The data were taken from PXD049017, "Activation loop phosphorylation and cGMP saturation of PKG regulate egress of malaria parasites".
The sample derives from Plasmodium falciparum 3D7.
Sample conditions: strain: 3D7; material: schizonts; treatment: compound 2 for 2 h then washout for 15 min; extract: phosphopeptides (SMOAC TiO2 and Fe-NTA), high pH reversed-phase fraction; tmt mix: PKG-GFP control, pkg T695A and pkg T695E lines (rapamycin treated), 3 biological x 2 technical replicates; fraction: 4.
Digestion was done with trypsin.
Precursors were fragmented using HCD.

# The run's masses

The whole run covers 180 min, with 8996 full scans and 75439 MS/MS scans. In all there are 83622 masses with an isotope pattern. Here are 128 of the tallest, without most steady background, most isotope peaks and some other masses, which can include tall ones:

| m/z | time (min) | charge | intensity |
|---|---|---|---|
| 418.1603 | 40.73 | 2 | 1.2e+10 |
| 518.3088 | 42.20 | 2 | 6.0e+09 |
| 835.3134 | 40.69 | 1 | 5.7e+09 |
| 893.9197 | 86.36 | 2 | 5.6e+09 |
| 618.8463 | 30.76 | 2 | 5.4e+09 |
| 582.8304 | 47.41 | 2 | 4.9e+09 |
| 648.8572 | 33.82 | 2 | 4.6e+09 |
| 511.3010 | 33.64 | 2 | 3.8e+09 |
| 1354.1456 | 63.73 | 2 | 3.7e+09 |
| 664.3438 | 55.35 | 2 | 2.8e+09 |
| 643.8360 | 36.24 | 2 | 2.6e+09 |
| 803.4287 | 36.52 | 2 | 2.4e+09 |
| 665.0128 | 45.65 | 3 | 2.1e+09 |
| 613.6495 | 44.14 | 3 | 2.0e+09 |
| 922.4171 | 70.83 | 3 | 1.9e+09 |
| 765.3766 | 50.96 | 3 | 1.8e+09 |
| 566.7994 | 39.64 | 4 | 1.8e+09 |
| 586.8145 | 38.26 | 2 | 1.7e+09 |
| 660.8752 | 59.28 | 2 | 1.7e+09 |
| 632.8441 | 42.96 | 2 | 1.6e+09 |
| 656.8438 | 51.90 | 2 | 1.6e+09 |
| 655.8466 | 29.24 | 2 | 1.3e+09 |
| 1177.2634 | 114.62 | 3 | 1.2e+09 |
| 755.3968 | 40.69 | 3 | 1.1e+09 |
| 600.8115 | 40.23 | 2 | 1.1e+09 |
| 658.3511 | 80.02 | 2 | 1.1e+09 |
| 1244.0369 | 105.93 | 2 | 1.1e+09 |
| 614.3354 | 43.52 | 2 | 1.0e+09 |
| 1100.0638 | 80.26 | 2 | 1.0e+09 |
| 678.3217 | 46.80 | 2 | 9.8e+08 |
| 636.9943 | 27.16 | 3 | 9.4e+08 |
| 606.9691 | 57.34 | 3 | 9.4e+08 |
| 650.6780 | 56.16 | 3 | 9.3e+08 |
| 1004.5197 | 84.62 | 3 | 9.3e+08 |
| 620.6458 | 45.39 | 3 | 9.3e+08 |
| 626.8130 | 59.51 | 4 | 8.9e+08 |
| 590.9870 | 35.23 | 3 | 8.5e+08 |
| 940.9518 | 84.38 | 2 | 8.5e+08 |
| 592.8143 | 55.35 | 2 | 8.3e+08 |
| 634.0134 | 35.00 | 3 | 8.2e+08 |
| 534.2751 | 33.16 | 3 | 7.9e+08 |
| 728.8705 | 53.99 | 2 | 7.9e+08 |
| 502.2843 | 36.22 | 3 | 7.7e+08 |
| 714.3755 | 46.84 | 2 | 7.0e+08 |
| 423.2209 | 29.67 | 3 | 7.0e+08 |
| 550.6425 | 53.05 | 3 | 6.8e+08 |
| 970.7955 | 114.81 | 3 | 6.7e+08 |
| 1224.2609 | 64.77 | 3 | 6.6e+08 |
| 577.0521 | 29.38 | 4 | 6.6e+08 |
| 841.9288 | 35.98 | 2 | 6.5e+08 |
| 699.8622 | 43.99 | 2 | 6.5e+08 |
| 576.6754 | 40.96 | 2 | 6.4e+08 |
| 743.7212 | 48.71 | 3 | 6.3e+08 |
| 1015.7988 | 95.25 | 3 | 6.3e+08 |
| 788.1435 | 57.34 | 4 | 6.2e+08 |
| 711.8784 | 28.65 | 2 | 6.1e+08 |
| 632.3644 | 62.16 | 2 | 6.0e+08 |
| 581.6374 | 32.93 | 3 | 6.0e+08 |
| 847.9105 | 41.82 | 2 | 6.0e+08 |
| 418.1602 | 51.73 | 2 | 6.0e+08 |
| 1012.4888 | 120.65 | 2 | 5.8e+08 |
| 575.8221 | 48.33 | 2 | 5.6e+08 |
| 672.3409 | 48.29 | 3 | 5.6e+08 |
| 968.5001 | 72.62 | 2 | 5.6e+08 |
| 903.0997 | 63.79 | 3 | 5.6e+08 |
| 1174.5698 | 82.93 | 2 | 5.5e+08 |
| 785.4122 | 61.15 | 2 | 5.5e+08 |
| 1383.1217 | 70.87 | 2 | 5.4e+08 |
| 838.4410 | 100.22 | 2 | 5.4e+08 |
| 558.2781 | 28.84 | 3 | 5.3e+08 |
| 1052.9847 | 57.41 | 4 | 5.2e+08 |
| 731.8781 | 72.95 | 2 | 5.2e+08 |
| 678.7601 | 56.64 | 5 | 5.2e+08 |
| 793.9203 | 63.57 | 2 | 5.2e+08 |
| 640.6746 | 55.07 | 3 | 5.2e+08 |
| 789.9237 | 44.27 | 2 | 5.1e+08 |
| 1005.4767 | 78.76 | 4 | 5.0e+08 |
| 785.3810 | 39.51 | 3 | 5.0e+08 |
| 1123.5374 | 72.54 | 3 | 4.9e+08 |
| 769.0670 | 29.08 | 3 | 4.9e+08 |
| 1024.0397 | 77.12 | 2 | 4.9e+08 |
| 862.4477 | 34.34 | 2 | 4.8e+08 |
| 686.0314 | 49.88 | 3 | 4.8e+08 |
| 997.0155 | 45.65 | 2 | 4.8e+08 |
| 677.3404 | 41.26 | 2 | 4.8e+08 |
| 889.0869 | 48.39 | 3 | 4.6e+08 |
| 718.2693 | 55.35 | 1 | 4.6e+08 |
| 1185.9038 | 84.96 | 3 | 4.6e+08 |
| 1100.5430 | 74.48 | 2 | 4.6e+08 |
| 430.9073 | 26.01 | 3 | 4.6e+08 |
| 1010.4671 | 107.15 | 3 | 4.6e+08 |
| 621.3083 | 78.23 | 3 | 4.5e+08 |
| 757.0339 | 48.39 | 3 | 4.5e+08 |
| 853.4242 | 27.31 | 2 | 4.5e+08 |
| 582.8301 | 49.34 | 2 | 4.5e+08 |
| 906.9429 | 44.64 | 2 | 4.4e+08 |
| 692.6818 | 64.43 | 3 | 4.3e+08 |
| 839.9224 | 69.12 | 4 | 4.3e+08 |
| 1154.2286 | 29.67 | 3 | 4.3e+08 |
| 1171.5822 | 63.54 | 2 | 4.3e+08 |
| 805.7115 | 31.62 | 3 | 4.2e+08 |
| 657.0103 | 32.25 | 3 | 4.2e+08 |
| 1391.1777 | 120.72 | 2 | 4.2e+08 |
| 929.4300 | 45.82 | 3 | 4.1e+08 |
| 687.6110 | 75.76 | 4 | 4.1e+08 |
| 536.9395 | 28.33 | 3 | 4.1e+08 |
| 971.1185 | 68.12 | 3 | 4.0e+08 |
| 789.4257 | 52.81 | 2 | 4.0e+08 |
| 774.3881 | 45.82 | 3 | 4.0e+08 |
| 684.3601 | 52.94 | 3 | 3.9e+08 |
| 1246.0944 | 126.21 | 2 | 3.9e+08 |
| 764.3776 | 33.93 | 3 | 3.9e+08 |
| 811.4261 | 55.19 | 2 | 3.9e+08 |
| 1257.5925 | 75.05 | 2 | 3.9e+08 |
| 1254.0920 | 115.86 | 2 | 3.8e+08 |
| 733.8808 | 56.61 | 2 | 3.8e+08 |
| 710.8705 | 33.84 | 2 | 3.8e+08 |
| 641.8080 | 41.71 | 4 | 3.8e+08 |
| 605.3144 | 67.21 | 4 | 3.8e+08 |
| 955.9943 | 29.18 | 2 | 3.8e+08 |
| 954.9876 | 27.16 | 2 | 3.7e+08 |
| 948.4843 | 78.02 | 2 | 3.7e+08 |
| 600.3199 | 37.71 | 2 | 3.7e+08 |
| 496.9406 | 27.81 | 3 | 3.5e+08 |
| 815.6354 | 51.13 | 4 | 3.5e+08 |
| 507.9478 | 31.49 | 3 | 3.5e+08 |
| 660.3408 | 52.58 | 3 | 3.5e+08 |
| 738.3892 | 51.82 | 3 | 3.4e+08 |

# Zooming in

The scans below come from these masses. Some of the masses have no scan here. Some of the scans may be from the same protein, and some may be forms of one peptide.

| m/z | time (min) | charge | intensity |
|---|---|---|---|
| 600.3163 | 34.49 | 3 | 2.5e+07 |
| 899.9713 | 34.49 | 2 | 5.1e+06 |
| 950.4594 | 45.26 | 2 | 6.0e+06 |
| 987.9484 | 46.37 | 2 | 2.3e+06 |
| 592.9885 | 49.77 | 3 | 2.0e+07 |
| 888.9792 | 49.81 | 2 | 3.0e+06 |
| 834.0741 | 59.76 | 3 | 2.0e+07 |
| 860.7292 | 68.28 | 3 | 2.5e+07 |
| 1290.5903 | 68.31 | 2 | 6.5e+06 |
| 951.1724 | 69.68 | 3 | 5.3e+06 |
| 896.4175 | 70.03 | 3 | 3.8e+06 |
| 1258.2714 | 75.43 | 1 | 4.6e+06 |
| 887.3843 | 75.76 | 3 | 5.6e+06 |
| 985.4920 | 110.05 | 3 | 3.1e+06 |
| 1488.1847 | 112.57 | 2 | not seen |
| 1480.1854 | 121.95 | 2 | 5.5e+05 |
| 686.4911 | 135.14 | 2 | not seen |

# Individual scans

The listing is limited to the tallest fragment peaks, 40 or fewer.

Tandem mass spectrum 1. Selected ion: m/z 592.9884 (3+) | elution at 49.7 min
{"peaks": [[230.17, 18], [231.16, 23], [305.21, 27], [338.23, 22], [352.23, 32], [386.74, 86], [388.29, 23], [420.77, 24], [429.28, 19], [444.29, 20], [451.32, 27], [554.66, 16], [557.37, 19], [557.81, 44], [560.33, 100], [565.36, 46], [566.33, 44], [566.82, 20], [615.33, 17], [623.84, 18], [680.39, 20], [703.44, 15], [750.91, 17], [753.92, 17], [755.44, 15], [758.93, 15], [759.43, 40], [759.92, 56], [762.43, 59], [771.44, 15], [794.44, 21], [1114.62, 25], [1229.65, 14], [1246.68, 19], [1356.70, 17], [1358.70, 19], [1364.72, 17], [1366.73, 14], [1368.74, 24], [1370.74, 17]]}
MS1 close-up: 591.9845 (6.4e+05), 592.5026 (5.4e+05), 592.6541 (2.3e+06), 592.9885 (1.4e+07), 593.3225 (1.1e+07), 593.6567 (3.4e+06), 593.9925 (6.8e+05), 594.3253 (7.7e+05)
Identified fragments: {"y1 +K[TMTpro]": 451.32, "y2 +N": 565.36, "y3 +D": 680.39, "y4 +N": 794.44, "b1^2 +[TMTpro]-R": 231.16, "b3 +IE": 703.44, "b3^2": 352.23, "b2-NH3": 557.37, "b4-H3PO4^2": 386.74, "b7-H3PO4": 1114.62, "b7-H3PO4^2": 557.81, "p-H3PO4^3": 560.33, "cleaved tag": 305.21}
Shortlist:
1) [TMTpro]-RIES[Phospho]INDNK[TMTpro] [very high]
Protein: RING zinc finger protein, putative (PF3D7_0728600, Q8IBH2)

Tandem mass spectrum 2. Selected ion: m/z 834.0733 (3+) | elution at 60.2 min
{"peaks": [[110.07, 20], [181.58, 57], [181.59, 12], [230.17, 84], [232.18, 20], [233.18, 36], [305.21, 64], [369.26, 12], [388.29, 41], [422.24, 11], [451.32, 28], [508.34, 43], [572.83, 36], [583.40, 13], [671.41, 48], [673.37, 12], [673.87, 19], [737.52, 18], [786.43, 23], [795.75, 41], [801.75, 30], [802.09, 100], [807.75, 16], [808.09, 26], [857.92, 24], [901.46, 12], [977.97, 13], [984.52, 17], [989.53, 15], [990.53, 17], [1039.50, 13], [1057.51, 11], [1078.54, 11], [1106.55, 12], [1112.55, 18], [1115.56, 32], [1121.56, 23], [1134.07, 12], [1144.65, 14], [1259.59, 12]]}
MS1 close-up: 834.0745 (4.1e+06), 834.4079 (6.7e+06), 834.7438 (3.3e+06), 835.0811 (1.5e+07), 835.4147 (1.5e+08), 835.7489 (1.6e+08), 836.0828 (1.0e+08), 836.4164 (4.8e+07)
Identified fragments: {"y2 +K[TMTpro]G": 508.34, "y3 +Y": 671.41, "y4 +D": 786.43, "y5 +D": 901.46, "b1 +[TMTpro]-K[TMTpro]": 737.52, "b1^2": 369.26, "b4 +YED": 1144.65, "b4^2": 572.83, "b6^2 +SN": 673.37, "y7-H3PO4": 1057.51, "cleaved tag": 305.21, "b6^2 M+1": 673.87}
Shortlist:
1) [TMTpro]-K[TMTpro]YEDSNSS[Phospho]DDYK[TMTpro]G [low]
2) [TMTpro]-K[TMTpro]YEDSNS[Phospho]SDDYK[TMTpro]G [low]
Protein: PPPDE peptidase, putative (PF3D7_1006900, Q8IJX2)

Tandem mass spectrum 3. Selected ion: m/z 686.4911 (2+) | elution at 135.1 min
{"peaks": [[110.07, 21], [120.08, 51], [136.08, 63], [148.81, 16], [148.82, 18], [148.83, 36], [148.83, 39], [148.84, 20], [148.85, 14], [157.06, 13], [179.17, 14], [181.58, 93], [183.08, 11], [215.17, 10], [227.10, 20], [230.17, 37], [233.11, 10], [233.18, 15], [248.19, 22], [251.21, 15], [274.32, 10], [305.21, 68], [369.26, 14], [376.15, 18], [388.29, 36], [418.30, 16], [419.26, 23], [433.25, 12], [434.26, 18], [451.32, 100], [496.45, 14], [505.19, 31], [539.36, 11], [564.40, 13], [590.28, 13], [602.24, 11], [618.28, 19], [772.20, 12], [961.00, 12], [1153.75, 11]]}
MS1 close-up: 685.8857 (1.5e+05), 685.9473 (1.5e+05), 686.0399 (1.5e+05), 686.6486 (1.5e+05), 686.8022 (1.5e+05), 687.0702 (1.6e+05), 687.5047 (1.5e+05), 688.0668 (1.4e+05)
Identified fragments: none made
Shortlist: no confident match

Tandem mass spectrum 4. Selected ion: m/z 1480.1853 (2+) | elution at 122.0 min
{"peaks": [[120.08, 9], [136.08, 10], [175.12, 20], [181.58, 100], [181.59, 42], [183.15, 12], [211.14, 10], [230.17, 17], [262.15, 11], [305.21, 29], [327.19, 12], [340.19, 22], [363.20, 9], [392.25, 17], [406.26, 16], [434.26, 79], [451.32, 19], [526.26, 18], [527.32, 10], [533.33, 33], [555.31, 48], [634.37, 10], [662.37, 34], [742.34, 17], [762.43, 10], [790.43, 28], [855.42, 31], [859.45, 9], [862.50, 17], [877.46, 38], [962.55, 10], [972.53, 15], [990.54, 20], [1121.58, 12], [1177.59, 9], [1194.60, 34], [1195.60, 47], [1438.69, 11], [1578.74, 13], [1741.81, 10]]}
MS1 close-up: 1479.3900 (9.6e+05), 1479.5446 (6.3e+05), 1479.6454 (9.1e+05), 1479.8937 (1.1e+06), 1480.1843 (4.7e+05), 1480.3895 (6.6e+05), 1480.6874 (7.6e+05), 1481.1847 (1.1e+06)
Identified fragments: {"y1 +R": 175.12, "y2 +S": 262.15, "y3 +T": 363.20, "y4 +Y": 526.26, "y6 +SE": 742.34, "y7 +L": 855.42, "y10 +PLE": 1194.60, "b1 +[TMTpro]-E": 434.26, "b2 +V": 533.33, "b3 +E": 662.37, "b4 +Q": 790.43, "b5 +S": 877.46, "b6 +L": 990.54, "b7 +M": 1121.58, "y10-NH3": 1177.59, "b5-H2O": 859.45, "b6-H2O": 972.53, "a1": 406.26, "a3": 634.37, "a4": 762.43, "a6": 962.55, "internal-PL-CO": 183.15, "internal-PL": 211.14, "internal-EPL": 340.19, "immonium Y": 136.08, "cleaved tag": 305.21, "y10 M+1": 1195.60}
Shortlist:
1) [TMTpro]-EVEQSLMYAS[Phospho]NEPLELSEYTSR [moderate]
2) [TMTpro]-EVEQSLMY[Phospho]ASNEPLELSEYTSR [very low]
Protein: Zinc finger protein, putative (PF3D7_1450400, Q8IKX2)

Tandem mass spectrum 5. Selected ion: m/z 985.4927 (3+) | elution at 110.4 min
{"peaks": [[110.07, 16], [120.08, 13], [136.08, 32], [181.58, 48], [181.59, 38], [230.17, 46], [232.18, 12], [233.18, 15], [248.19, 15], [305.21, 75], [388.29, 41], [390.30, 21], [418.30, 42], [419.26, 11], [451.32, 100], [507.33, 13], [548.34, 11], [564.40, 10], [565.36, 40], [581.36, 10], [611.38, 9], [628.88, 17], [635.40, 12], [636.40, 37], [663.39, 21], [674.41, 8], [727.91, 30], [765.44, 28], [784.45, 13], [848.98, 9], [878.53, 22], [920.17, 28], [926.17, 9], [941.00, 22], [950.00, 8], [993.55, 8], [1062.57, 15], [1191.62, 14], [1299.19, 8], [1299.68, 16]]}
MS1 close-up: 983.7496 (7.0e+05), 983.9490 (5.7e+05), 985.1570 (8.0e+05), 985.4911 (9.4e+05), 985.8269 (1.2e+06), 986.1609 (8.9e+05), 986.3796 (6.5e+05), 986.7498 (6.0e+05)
Identified fragments: {"y1 +K[TMTpro]": 451.32, "y2 +N": 565.36, "y3 +A": 636.40, "y4 +E": 765.44, "y5 +I": 878.53, "y6 +D": 993.55, "b1 +[TMTpro]-I": 418.30, "b2 +Y": 581.36, "b3^2 +K[TMTpro]": 507.33, "b5^2 +EN": 628.88, "y2-NH3": 548.34, "y7-H3PO4": 1062.57, "y8-H3PO4": 1191.62, "b6-H3PO4^2": 663.39, "b7-H3PO4^2": 727.91, "b8-H3PO4^2": 784.45, "b9-H3PO4^2": 848.98, "a1": 390.30, "immonium Y": 136.08, "cleaved tag": 305.21}
Shortlist:
1) [TMTpro]-IYK[TMTpro]ENS[Phospho]EIES[Phospho]DIEANK[TMTpro] [very high]
Protein: Uncharacterized protein (PF3D7_1207000, Q8I5X5)

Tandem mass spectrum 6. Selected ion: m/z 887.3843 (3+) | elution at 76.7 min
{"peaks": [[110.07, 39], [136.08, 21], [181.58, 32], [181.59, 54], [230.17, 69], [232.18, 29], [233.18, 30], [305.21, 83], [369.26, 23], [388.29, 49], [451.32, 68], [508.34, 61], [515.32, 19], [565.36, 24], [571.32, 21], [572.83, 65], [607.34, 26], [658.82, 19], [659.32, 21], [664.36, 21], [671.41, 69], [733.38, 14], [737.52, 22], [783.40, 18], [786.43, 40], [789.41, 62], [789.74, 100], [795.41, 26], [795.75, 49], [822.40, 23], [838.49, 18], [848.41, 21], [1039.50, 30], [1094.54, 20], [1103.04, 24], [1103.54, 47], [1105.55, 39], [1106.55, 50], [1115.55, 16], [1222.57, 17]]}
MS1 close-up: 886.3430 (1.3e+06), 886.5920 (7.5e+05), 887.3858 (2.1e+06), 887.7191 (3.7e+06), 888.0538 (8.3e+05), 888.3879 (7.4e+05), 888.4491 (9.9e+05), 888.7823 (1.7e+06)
Identified fragments: {"y2 +K[TMTpro]G": 508.34, "y3 +Y": 671.41, "y4 +D": 786.43, "b1 +[TMTpro]-K[TMTpro]": 737.52, "b1^2": 369.26, "b3^2 +YE": 515.32, "b4^2 +D": 572.83, "b5-H3PO4^2": 607.34, "b6-H3PO4^2": 664.36, "immonium Y": 136.08, "cleaved tag": 305.21}
Shortlist:
1) [TMTpro]-K[TMTpro]YEDS[Phospho]NS[Phospho]S[Phospho]DDYK[TMTpro]G [very high]
Protein: PPPDE peptidase, putative (PF3D7_1006900, Q8IJX2)

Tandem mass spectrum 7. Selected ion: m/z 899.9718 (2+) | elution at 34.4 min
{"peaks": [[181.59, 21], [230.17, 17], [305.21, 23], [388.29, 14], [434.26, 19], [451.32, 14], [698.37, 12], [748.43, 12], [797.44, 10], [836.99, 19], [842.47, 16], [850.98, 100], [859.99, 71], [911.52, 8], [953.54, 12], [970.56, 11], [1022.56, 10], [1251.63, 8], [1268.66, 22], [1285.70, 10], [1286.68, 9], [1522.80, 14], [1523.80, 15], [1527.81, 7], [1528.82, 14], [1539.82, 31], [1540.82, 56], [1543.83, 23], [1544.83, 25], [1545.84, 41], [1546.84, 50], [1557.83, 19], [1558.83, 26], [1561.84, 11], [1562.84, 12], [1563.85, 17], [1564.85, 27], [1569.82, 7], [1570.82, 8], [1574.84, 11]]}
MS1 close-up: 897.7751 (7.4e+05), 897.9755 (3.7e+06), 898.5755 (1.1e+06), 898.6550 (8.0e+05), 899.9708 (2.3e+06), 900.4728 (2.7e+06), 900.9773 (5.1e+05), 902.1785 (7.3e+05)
Identified fragments: {"y1 +K[TMTpro]": 451.32, "b1 +[TMTpro]-E": 434.26, "b3 +YT": 698.37, "b4 +V": 797.44, "b5 +R": 953.54, "y4-H3PO4": 748.43, "b6-H3PO4": 1022.56, "p-H3PO4^2": 850.98, "cleaved tag": 305.21}
Shortlist:
1) [TMTpro]-EYTVRS[Phospho]NNK[TMTpro] [very high]
Protein: Zinc finger protein, putative (PF3D7_1450400, Q8IKX2)

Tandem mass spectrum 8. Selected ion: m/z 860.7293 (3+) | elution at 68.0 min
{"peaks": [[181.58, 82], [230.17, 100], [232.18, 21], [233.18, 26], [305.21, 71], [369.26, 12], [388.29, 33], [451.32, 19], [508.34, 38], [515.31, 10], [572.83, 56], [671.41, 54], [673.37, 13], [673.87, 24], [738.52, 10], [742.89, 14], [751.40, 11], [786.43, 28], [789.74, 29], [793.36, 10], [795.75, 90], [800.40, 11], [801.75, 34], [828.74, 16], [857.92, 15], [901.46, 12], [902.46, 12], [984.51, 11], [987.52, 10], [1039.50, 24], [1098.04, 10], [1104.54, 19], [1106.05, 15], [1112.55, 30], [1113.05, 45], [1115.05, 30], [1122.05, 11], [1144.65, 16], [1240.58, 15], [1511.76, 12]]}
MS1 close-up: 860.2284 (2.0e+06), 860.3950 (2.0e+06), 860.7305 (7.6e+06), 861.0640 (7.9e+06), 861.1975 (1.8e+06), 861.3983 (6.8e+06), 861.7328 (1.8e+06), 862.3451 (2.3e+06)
Compared with scan 6, the neutral mass is about 79.97 Da lighter. The peaks in common include that scan's b1^2, b3^2, b4^2, y2, y3 and y4.
Identified fragments: {"y2 +K[TMTpro]G": 508.34, "y3 +Y": 671.41, "y4 +D": 786.43, "y5 +D": 901.46, "b1^2 +[TMTpro]-K[TMTpro]": 369.26, "b3^2 +YE": 515.31, "b4 +D": 1144.65, "b4^2": 572.83, "b6^2 +SN": 673.37, "cleaved tag": 305.21, "y5 M+1": 902.46}
Shortlist:
1) [TMTpro]-K[TMTpro]YEDSNS[Phospho]S[Phospho]DDYK[TMTpro]G [high]
2) [TMTpro]-K[TMTpro]YEDS[Phospho]NSS[Phospho]DDYK[TMTpro]G [very low]
3) [TMTpro]-K[TMTpro]YEDS[Phospho]NS[Phospho]SDDYK[TMTpro]G [very low]
Protein: PPPDE peptidase, putative (PF3D7_1006900, Q8IJX2)

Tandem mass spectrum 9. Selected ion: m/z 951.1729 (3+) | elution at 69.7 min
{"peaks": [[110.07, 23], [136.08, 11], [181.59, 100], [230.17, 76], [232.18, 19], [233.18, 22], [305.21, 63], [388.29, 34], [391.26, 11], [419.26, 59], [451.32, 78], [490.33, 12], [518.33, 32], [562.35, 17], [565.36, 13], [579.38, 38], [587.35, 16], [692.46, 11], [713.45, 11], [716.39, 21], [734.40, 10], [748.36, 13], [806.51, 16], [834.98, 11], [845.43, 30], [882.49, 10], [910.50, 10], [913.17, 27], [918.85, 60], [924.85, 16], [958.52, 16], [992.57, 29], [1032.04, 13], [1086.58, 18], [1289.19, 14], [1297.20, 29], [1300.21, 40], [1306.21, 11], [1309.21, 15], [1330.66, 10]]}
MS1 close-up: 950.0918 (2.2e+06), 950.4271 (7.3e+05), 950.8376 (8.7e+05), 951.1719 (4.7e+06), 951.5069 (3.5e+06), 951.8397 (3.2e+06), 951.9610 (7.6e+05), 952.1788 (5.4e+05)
Identified fragments: {"y1 +K[TMTpro]": 451.32, "y2 +Q": 579.38, "y3 +I": 692.46, "y4 +N": 806.51, "y6 +GE": 992.57, "b1 +[TMTpro]-N": 419.26, "b2 +V": 518.33, "y2-NH3": 562.35, "b3-H3PO4": 587.35, "b4-H3PO4": 716.39, "b5-H3PO4": 845.43, "b6-H3PO4": 958.52, "b7-H3PO4": 1086.58, "a1": 391.26, "a2": 490.33, "cleaved tag": 305.21}
Shortlist:
1) [TMTpro]-NVS[Phospho]EEIQENK[TMTpro]GENIQK[TMTpro] [very high]
Protein: RING zinc finger protein, putative (PF3D7_0728600, Q8IBH2)

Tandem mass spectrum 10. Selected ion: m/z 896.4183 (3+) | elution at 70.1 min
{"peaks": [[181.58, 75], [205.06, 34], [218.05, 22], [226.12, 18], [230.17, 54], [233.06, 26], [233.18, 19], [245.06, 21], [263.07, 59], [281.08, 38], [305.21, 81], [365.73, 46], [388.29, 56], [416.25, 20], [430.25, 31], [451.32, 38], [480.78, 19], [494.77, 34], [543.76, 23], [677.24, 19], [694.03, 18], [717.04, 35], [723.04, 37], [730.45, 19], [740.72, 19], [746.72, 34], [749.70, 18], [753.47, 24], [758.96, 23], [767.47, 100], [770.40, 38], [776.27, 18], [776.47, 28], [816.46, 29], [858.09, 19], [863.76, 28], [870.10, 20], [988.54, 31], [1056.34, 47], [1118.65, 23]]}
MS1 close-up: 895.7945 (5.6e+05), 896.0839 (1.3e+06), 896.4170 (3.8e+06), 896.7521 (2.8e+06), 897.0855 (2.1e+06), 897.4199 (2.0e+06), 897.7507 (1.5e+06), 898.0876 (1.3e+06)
Identified fragments: none made
Shortlist: none found

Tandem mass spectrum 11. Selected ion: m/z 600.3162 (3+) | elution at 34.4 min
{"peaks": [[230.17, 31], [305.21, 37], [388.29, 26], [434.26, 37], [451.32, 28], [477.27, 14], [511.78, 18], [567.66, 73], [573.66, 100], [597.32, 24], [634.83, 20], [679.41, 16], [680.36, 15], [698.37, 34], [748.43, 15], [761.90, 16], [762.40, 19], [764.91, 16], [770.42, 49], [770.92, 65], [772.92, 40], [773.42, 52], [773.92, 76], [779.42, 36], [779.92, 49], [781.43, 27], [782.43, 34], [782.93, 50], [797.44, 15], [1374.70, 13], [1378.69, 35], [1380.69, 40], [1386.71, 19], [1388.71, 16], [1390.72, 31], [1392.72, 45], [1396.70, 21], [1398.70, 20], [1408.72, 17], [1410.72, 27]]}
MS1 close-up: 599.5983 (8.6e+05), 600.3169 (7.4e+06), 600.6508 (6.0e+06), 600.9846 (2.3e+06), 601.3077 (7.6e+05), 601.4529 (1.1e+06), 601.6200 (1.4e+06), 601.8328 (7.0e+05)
Same neutral mass as scan 7, in a different charge state and at about the same time. Shared peaks include that scan's b1, b3, b4 and y1.
Identified fragments: {"y1 +K[TMTpro]": 451.32, "y3 +NN": 679.41, "b1 +[TMTpro]-E": 434.26, "b2 +Y": 597.32, "b3 +T": 698.37, "b4 +V": 797.44, "b5^2 +R": 477.27, "y4-H3PO4": 748.43, "b3-H2O": 680.36, "b4-H2O": 779.42, "b6-H3PO4^2": 511.78, "p-H3PO4^3": 567.66, "cleaved tag": 305.21}
Shortlist:
1) [TMTpro]-EYTVRS[Phospho]NNK[TMTpro] [very high]
Protein: Zinc finger protein, putative (PF3D7_1450400, Q8IKX2)

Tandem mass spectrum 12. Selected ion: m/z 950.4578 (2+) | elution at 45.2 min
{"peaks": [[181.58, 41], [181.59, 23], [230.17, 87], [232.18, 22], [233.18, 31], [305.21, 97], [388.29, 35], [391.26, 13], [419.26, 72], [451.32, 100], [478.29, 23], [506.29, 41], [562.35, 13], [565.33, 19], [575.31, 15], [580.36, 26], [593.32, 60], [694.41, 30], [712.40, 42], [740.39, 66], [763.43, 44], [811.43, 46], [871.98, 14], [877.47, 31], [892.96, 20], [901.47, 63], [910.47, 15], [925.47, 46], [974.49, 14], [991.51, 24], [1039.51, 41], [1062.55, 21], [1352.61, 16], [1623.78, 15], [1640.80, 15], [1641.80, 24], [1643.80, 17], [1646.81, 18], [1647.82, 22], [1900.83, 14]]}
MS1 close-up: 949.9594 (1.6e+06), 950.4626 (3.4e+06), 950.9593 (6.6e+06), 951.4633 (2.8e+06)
Identified fragments: {"y1 +K[TMTpro]": 451.32, "y2 +E": 580.36, "y3 +N": 694.41, "b1 +[TMTpro]-N": 419.26, "b2 +S": 506.29, "b3 +S": 593.32, "b4 +F": 740.39, "b5 +A": 811.43, "b6 +N": 925.47, "b7 +N": 1039.51, "y2-H2O": 562.35, "y4-H3PO4": 763.43, "y5-H3PO4": 877.47, "y6-H3PO4": 991.51, "y7-H3PO4": 1062.55, "b3-H2O": 575.31, "a1": 391.26, "a2": 478.29, "a3": 565.33, "a4": 712.40, "p-H3PO4^2": 901.47, "cleaved tag": 305.21}
Shortlist:
1) [TMTpro]-NSSFANNS[Phospho]NEK[TMTpro] [very high]
Protein: RING zinc finger protein, putative (PF3D7_0728600, Q8IBH2)

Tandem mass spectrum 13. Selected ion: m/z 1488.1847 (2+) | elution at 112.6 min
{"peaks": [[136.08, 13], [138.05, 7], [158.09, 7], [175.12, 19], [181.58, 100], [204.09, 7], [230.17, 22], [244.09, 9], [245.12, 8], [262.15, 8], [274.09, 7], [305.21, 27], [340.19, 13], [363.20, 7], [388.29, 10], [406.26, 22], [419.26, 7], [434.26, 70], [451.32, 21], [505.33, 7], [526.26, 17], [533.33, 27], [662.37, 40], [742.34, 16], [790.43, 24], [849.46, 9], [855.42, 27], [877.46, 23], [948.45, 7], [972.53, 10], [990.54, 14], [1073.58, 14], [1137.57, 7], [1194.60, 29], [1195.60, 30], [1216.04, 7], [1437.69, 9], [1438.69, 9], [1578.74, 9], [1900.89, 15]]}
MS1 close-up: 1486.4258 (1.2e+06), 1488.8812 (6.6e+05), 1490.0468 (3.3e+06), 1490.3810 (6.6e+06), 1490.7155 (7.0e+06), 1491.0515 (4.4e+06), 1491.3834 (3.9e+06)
Identified fragments: {"y1 +R": 175.12, "y2 +S": 262.15, "y3 +T": 363.20, "y4 +Y": 526.26, "y6 +SE": 742.34, "y7 +L": 855.42, "y10 +PLE": 1194.60, "y12 +NE": 1437.69, "b1 +[TMTpro]-E": 434.26, "b2 +V": 533.33, "b3 +E": 662.37, "b4 +Q": 790.43, "b5 +S": 877.46, "b6 +L": 990.54, "b7 +M[Oxidation]": 1137.57, "y1-NH3": 158.09, "y2-NH3": 245.12, "b6-H2O": 972.53, "b7-CH4SO": 1073.58, "a1": 406.26, "a2": 505.33, "a5": 849.46, "internal-NE": 244.09, "internal-EPL": 340.19, "immonium Y": 136.08, "cleaved tag": 305.21, "y10 M+1": 1195.60, "y12 M+1": 1438.69}
Shortlist:
1) [TMTpro]-EVEQSLM[Oxidation]YAS[Phospho]NEPLELSEYTSR [high]
2) [TMTpro]-EVEQSLM[Oxidation]Y[Phospho]ASNEPLELSEYTSR [very low]
Protein: Zinc finger protein, putative (PF3D7_1450400, Q8IKX2)

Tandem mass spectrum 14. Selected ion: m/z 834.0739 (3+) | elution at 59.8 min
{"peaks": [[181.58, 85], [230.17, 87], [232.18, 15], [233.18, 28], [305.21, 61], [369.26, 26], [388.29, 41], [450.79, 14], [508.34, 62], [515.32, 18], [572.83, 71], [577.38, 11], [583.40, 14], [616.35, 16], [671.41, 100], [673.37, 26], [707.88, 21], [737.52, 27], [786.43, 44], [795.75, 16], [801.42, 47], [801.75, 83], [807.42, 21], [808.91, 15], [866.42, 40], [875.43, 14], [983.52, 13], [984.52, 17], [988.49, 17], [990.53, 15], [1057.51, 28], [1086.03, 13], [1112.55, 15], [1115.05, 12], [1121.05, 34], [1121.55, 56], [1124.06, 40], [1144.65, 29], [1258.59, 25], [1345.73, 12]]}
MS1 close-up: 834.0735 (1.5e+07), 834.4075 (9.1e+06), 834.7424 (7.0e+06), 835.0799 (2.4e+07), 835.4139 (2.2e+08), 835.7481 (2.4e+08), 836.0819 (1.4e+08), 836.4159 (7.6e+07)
Against scan 8, this peptide measures about 79.97 Da lighter. Shared peaks include scan 8's b1^2, b3^2, b4, b4^2, b6^2, y2, y3 and y4.
Identified fragments: {"y2 +K[TMTpro]G": 508.34, "y3 +Y": 671.41, "y4 +D": 786.43, "y6 +SD": 988.49, "b1 +[TMTpro]-K[TMTpro]": 737.52, "b1^2": 369.26, "b2^2 +Y": 450.79, "b3^2 +E": 515.32, "b4 +D": 1144.65, "b4^2": 572.83, "b5^2 +S": 616.35, "b6 +N": 1345.73, "b6^2": 673.37, "y7-H3PO4": 1057.51, "y9-H3PO4": 1258.59, "b7-H3PO4^2": 707.88, "b9-H3PO4^2": 808.91, "b10-H3PO4^2": 866.42, "p-H3PO4^3": 801.42, "cleaved tag": 305.21, "p-H3PO4^3 M+1": 801.75}
Shortlist:
1) [TMTpro]-K[TMTpro]YEDSNS[Phospho]SDDYK[TMTpro]G [very high]
Protein: PPPDE peptidase, putative (PF3D7_1006900, Q8IJX2)

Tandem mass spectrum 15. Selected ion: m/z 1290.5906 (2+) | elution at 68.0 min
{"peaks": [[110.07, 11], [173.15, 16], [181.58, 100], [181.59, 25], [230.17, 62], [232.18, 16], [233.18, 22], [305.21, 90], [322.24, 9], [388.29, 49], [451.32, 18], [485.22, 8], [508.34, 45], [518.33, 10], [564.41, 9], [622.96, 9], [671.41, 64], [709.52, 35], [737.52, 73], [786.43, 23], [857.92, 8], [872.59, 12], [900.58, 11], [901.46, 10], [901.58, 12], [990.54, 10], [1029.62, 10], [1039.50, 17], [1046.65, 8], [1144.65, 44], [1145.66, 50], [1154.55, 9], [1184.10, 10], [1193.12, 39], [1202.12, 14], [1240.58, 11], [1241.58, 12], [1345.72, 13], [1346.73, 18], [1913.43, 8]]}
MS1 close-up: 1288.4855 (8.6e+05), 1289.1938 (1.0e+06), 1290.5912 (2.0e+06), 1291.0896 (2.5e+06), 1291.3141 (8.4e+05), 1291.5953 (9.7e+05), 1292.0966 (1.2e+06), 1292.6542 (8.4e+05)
The same neutral mass as scan 8, in a different charge state and at about the same time. The peaks in common include scan 8's b4, y2, y3, y4 and y5.
Identified fragments: {"y2 +K[TMTpro]G": 508.34, "y3 +Y": 671.41, "y4 +D": 786.43, "y5 +D": 901.46, "b1 +[TMTpro]-K[TMTpro]": 737.52, "b2 +Y": 900.58, "b3 +E": 1029.62, "b4 +D": 1144.65, "b6 +SN": 1345.72, "a1": 709.52, "a2": 872.59, "cleaved tag": 305.21, "b2 M+1": 901.58, "b4 M+1": 1145.66, "b6 M+1": 1346.73}
Shortlist:
1) [TMTpro]-K[TMTpro]YEDSNS[Phospho]S[Phospho]DDYK[TMTpro]G [moderate]
2) [TMTpro]-K[TMTpro]YEDS[Phospho]NSS[Phospho]DDYK[TMTpro]G [very low]
3) [TMTpro]-K[TMTpro]YEDS[Phospho]NS[Phospho]SDDYK[TMTpro]G [very low]
Protein: PPPDE peptidase, putative (PF3D7_1006900, Q8IJX2)

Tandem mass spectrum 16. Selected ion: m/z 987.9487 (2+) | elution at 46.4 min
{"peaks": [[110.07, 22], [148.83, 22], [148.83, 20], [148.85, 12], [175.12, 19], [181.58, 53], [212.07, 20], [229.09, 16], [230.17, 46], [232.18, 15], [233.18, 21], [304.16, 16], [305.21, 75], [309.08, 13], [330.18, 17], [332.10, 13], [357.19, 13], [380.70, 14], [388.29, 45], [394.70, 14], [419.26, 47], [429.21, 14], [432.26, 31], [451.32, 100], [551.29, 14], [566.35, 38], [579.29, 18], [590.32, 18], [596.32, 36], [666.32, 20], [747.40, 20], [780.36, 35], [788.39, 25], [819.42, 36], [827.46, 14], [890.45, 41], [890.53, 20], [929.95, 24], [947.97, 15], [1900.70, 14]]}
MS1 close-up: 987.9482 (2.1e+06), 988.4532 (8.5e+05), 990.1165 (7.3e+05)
Identified fragments: {"y1 +K[TMTpro]": 451.32, "y2 +D": 566.35, "y4 +NF": 827.46, "b1 +[TMTpro]-N": 419.26, "b2 +C[Carbamidomethyl]": 579.29, "b3 +S": 666.32, "b4 +N": 780.36, "a2": 551.29, "cleaved tag": 305.21}
Shortlist:
1) [TMTpro]-NC[Carbamidomethyl]SNSS[Phospho]NNFDK[TMTpro] [low]
2) [TMTpro]-NC[Carbamidomethyl]SNS[Phospho]SNNFDK[TMTpro] [low]
Protein: Zinc finger protein, putative (PF3D7_1450400, Q8IKX2)

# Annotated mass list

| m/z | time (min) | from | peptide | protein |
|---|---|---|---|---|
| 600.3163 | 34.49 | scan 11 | [TMTpro]-EYTVRS[Phospho]NNK[TMTpro] | Zinc finger protein, putative (Q8IKX2) |
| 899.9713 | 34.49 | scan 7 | [TMTpro]-EYTVRS[Phospho]NNK[TMTpro] | Zinc finger protein, putative (Q8IKX2) |
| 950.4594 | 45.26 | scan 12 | [TMTpro]-NSSFANNS[Phospho]NEK[TMTpro] | RING zinc finger protein, putative (Q8IBH2) |
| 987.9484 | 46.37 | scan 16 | [TMTpro]-NC[Carbamidomethyl]SNSS[Phospho]NNFDK[TMTpro] (site uncertain) | Zinc finger protein, putative (Q8IKX2) |
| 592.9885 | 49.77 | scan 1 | [TMTpro]-RIES[Phospho]INDNK[TMTpro] | RING zinc finger protein, putative (Q8IBH2) |
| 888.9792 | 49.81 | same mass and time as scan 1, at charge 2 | [TMTpro]-RIES[Phospho]INDNK[TMTpro] | RING zinc finger protein, putative (Q8IBH2) |
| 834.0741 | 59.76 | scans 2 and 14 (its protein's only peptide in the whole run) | [TMTpro]-K[TMTpro]YEDSNS[Phospho]SDDYK[TMTpro]G | PPPDE peptidase, putative (Q8IJX2) (rests on one peptide) |
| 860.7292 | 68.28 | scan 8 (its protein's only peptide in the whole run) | [TMTpro]-K[TMTpro]YEDSNS[Phospho]S[Phospho]DDYK[TMTpro]G (site uncertain) | PPPDE peptidase, putative (Q8IJX2) (rests on one peptide) |
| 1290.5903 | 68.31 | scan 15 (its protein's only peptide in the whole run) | [TMTpro]-K[TMTpro]YEDSNS[Phospho]S[Phospho]DDYK[TMTpro]G (site uncertain) | PPPDE peptidase, putative (Q8IJX2) (rests on one peptide) |
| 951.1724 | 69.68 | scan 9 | [TMTpro]-NVS[Phospho]EEIQENK[TMTpro]GENIQK[TMTpro] | RING zinc finger protein, putative (Q8IBH2) |
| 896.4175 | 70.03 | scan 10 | unknown | - |
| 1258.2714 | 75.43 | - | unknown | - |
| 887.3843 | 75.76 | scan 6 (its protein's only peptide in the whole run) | [TMTpro]-K[TMTpro]YEDS[Phospho]NS[Phospho]S[Phospho]DDYK[TMTpro]G | PPPDE peptidase, putative (Q8IJX2) (rests on one peptide) |
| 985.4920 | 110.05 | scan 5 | [TMTpro]-IYK[TMTpro]ENS[Phospho]EIES[Phospho]DIEANK[TMTpro] | Uncharacterized protein (Q8I5X5) |
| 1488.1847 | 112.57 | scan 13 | [TMTpro]-EVEQSLM[Oxidation]YAS[Phospho]NEPLELSEYTSR (site uncertain) | Zinc finger protein, putative (Q8IKX2) |
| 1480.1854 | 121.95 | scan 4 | [TMTpro]-EVEQSLMYAS[Phospho]NEPLELSEYTSR (site uncertain) | Zinc finger protein, putative (Q8IKX2) |
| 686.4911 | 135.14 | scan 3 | unknown | - |

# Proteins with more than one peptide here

- Scans 1, 9 and 12: 3 peptides of RING zinc finger protein, putative (PF3D7_0728600, Q8IBH2). These scans cover residues 102-110, 1821-1836 and 2055-2065 of its 2162 residues.
- Scans 4, 7, 11, 13 and 16: 3 peptides of Zinc finger protein, putative (PF3D7_1450400, Q8IKX2). These scans cover residues 7-15, 287-308 and 1087-1097 of its 1844 residues.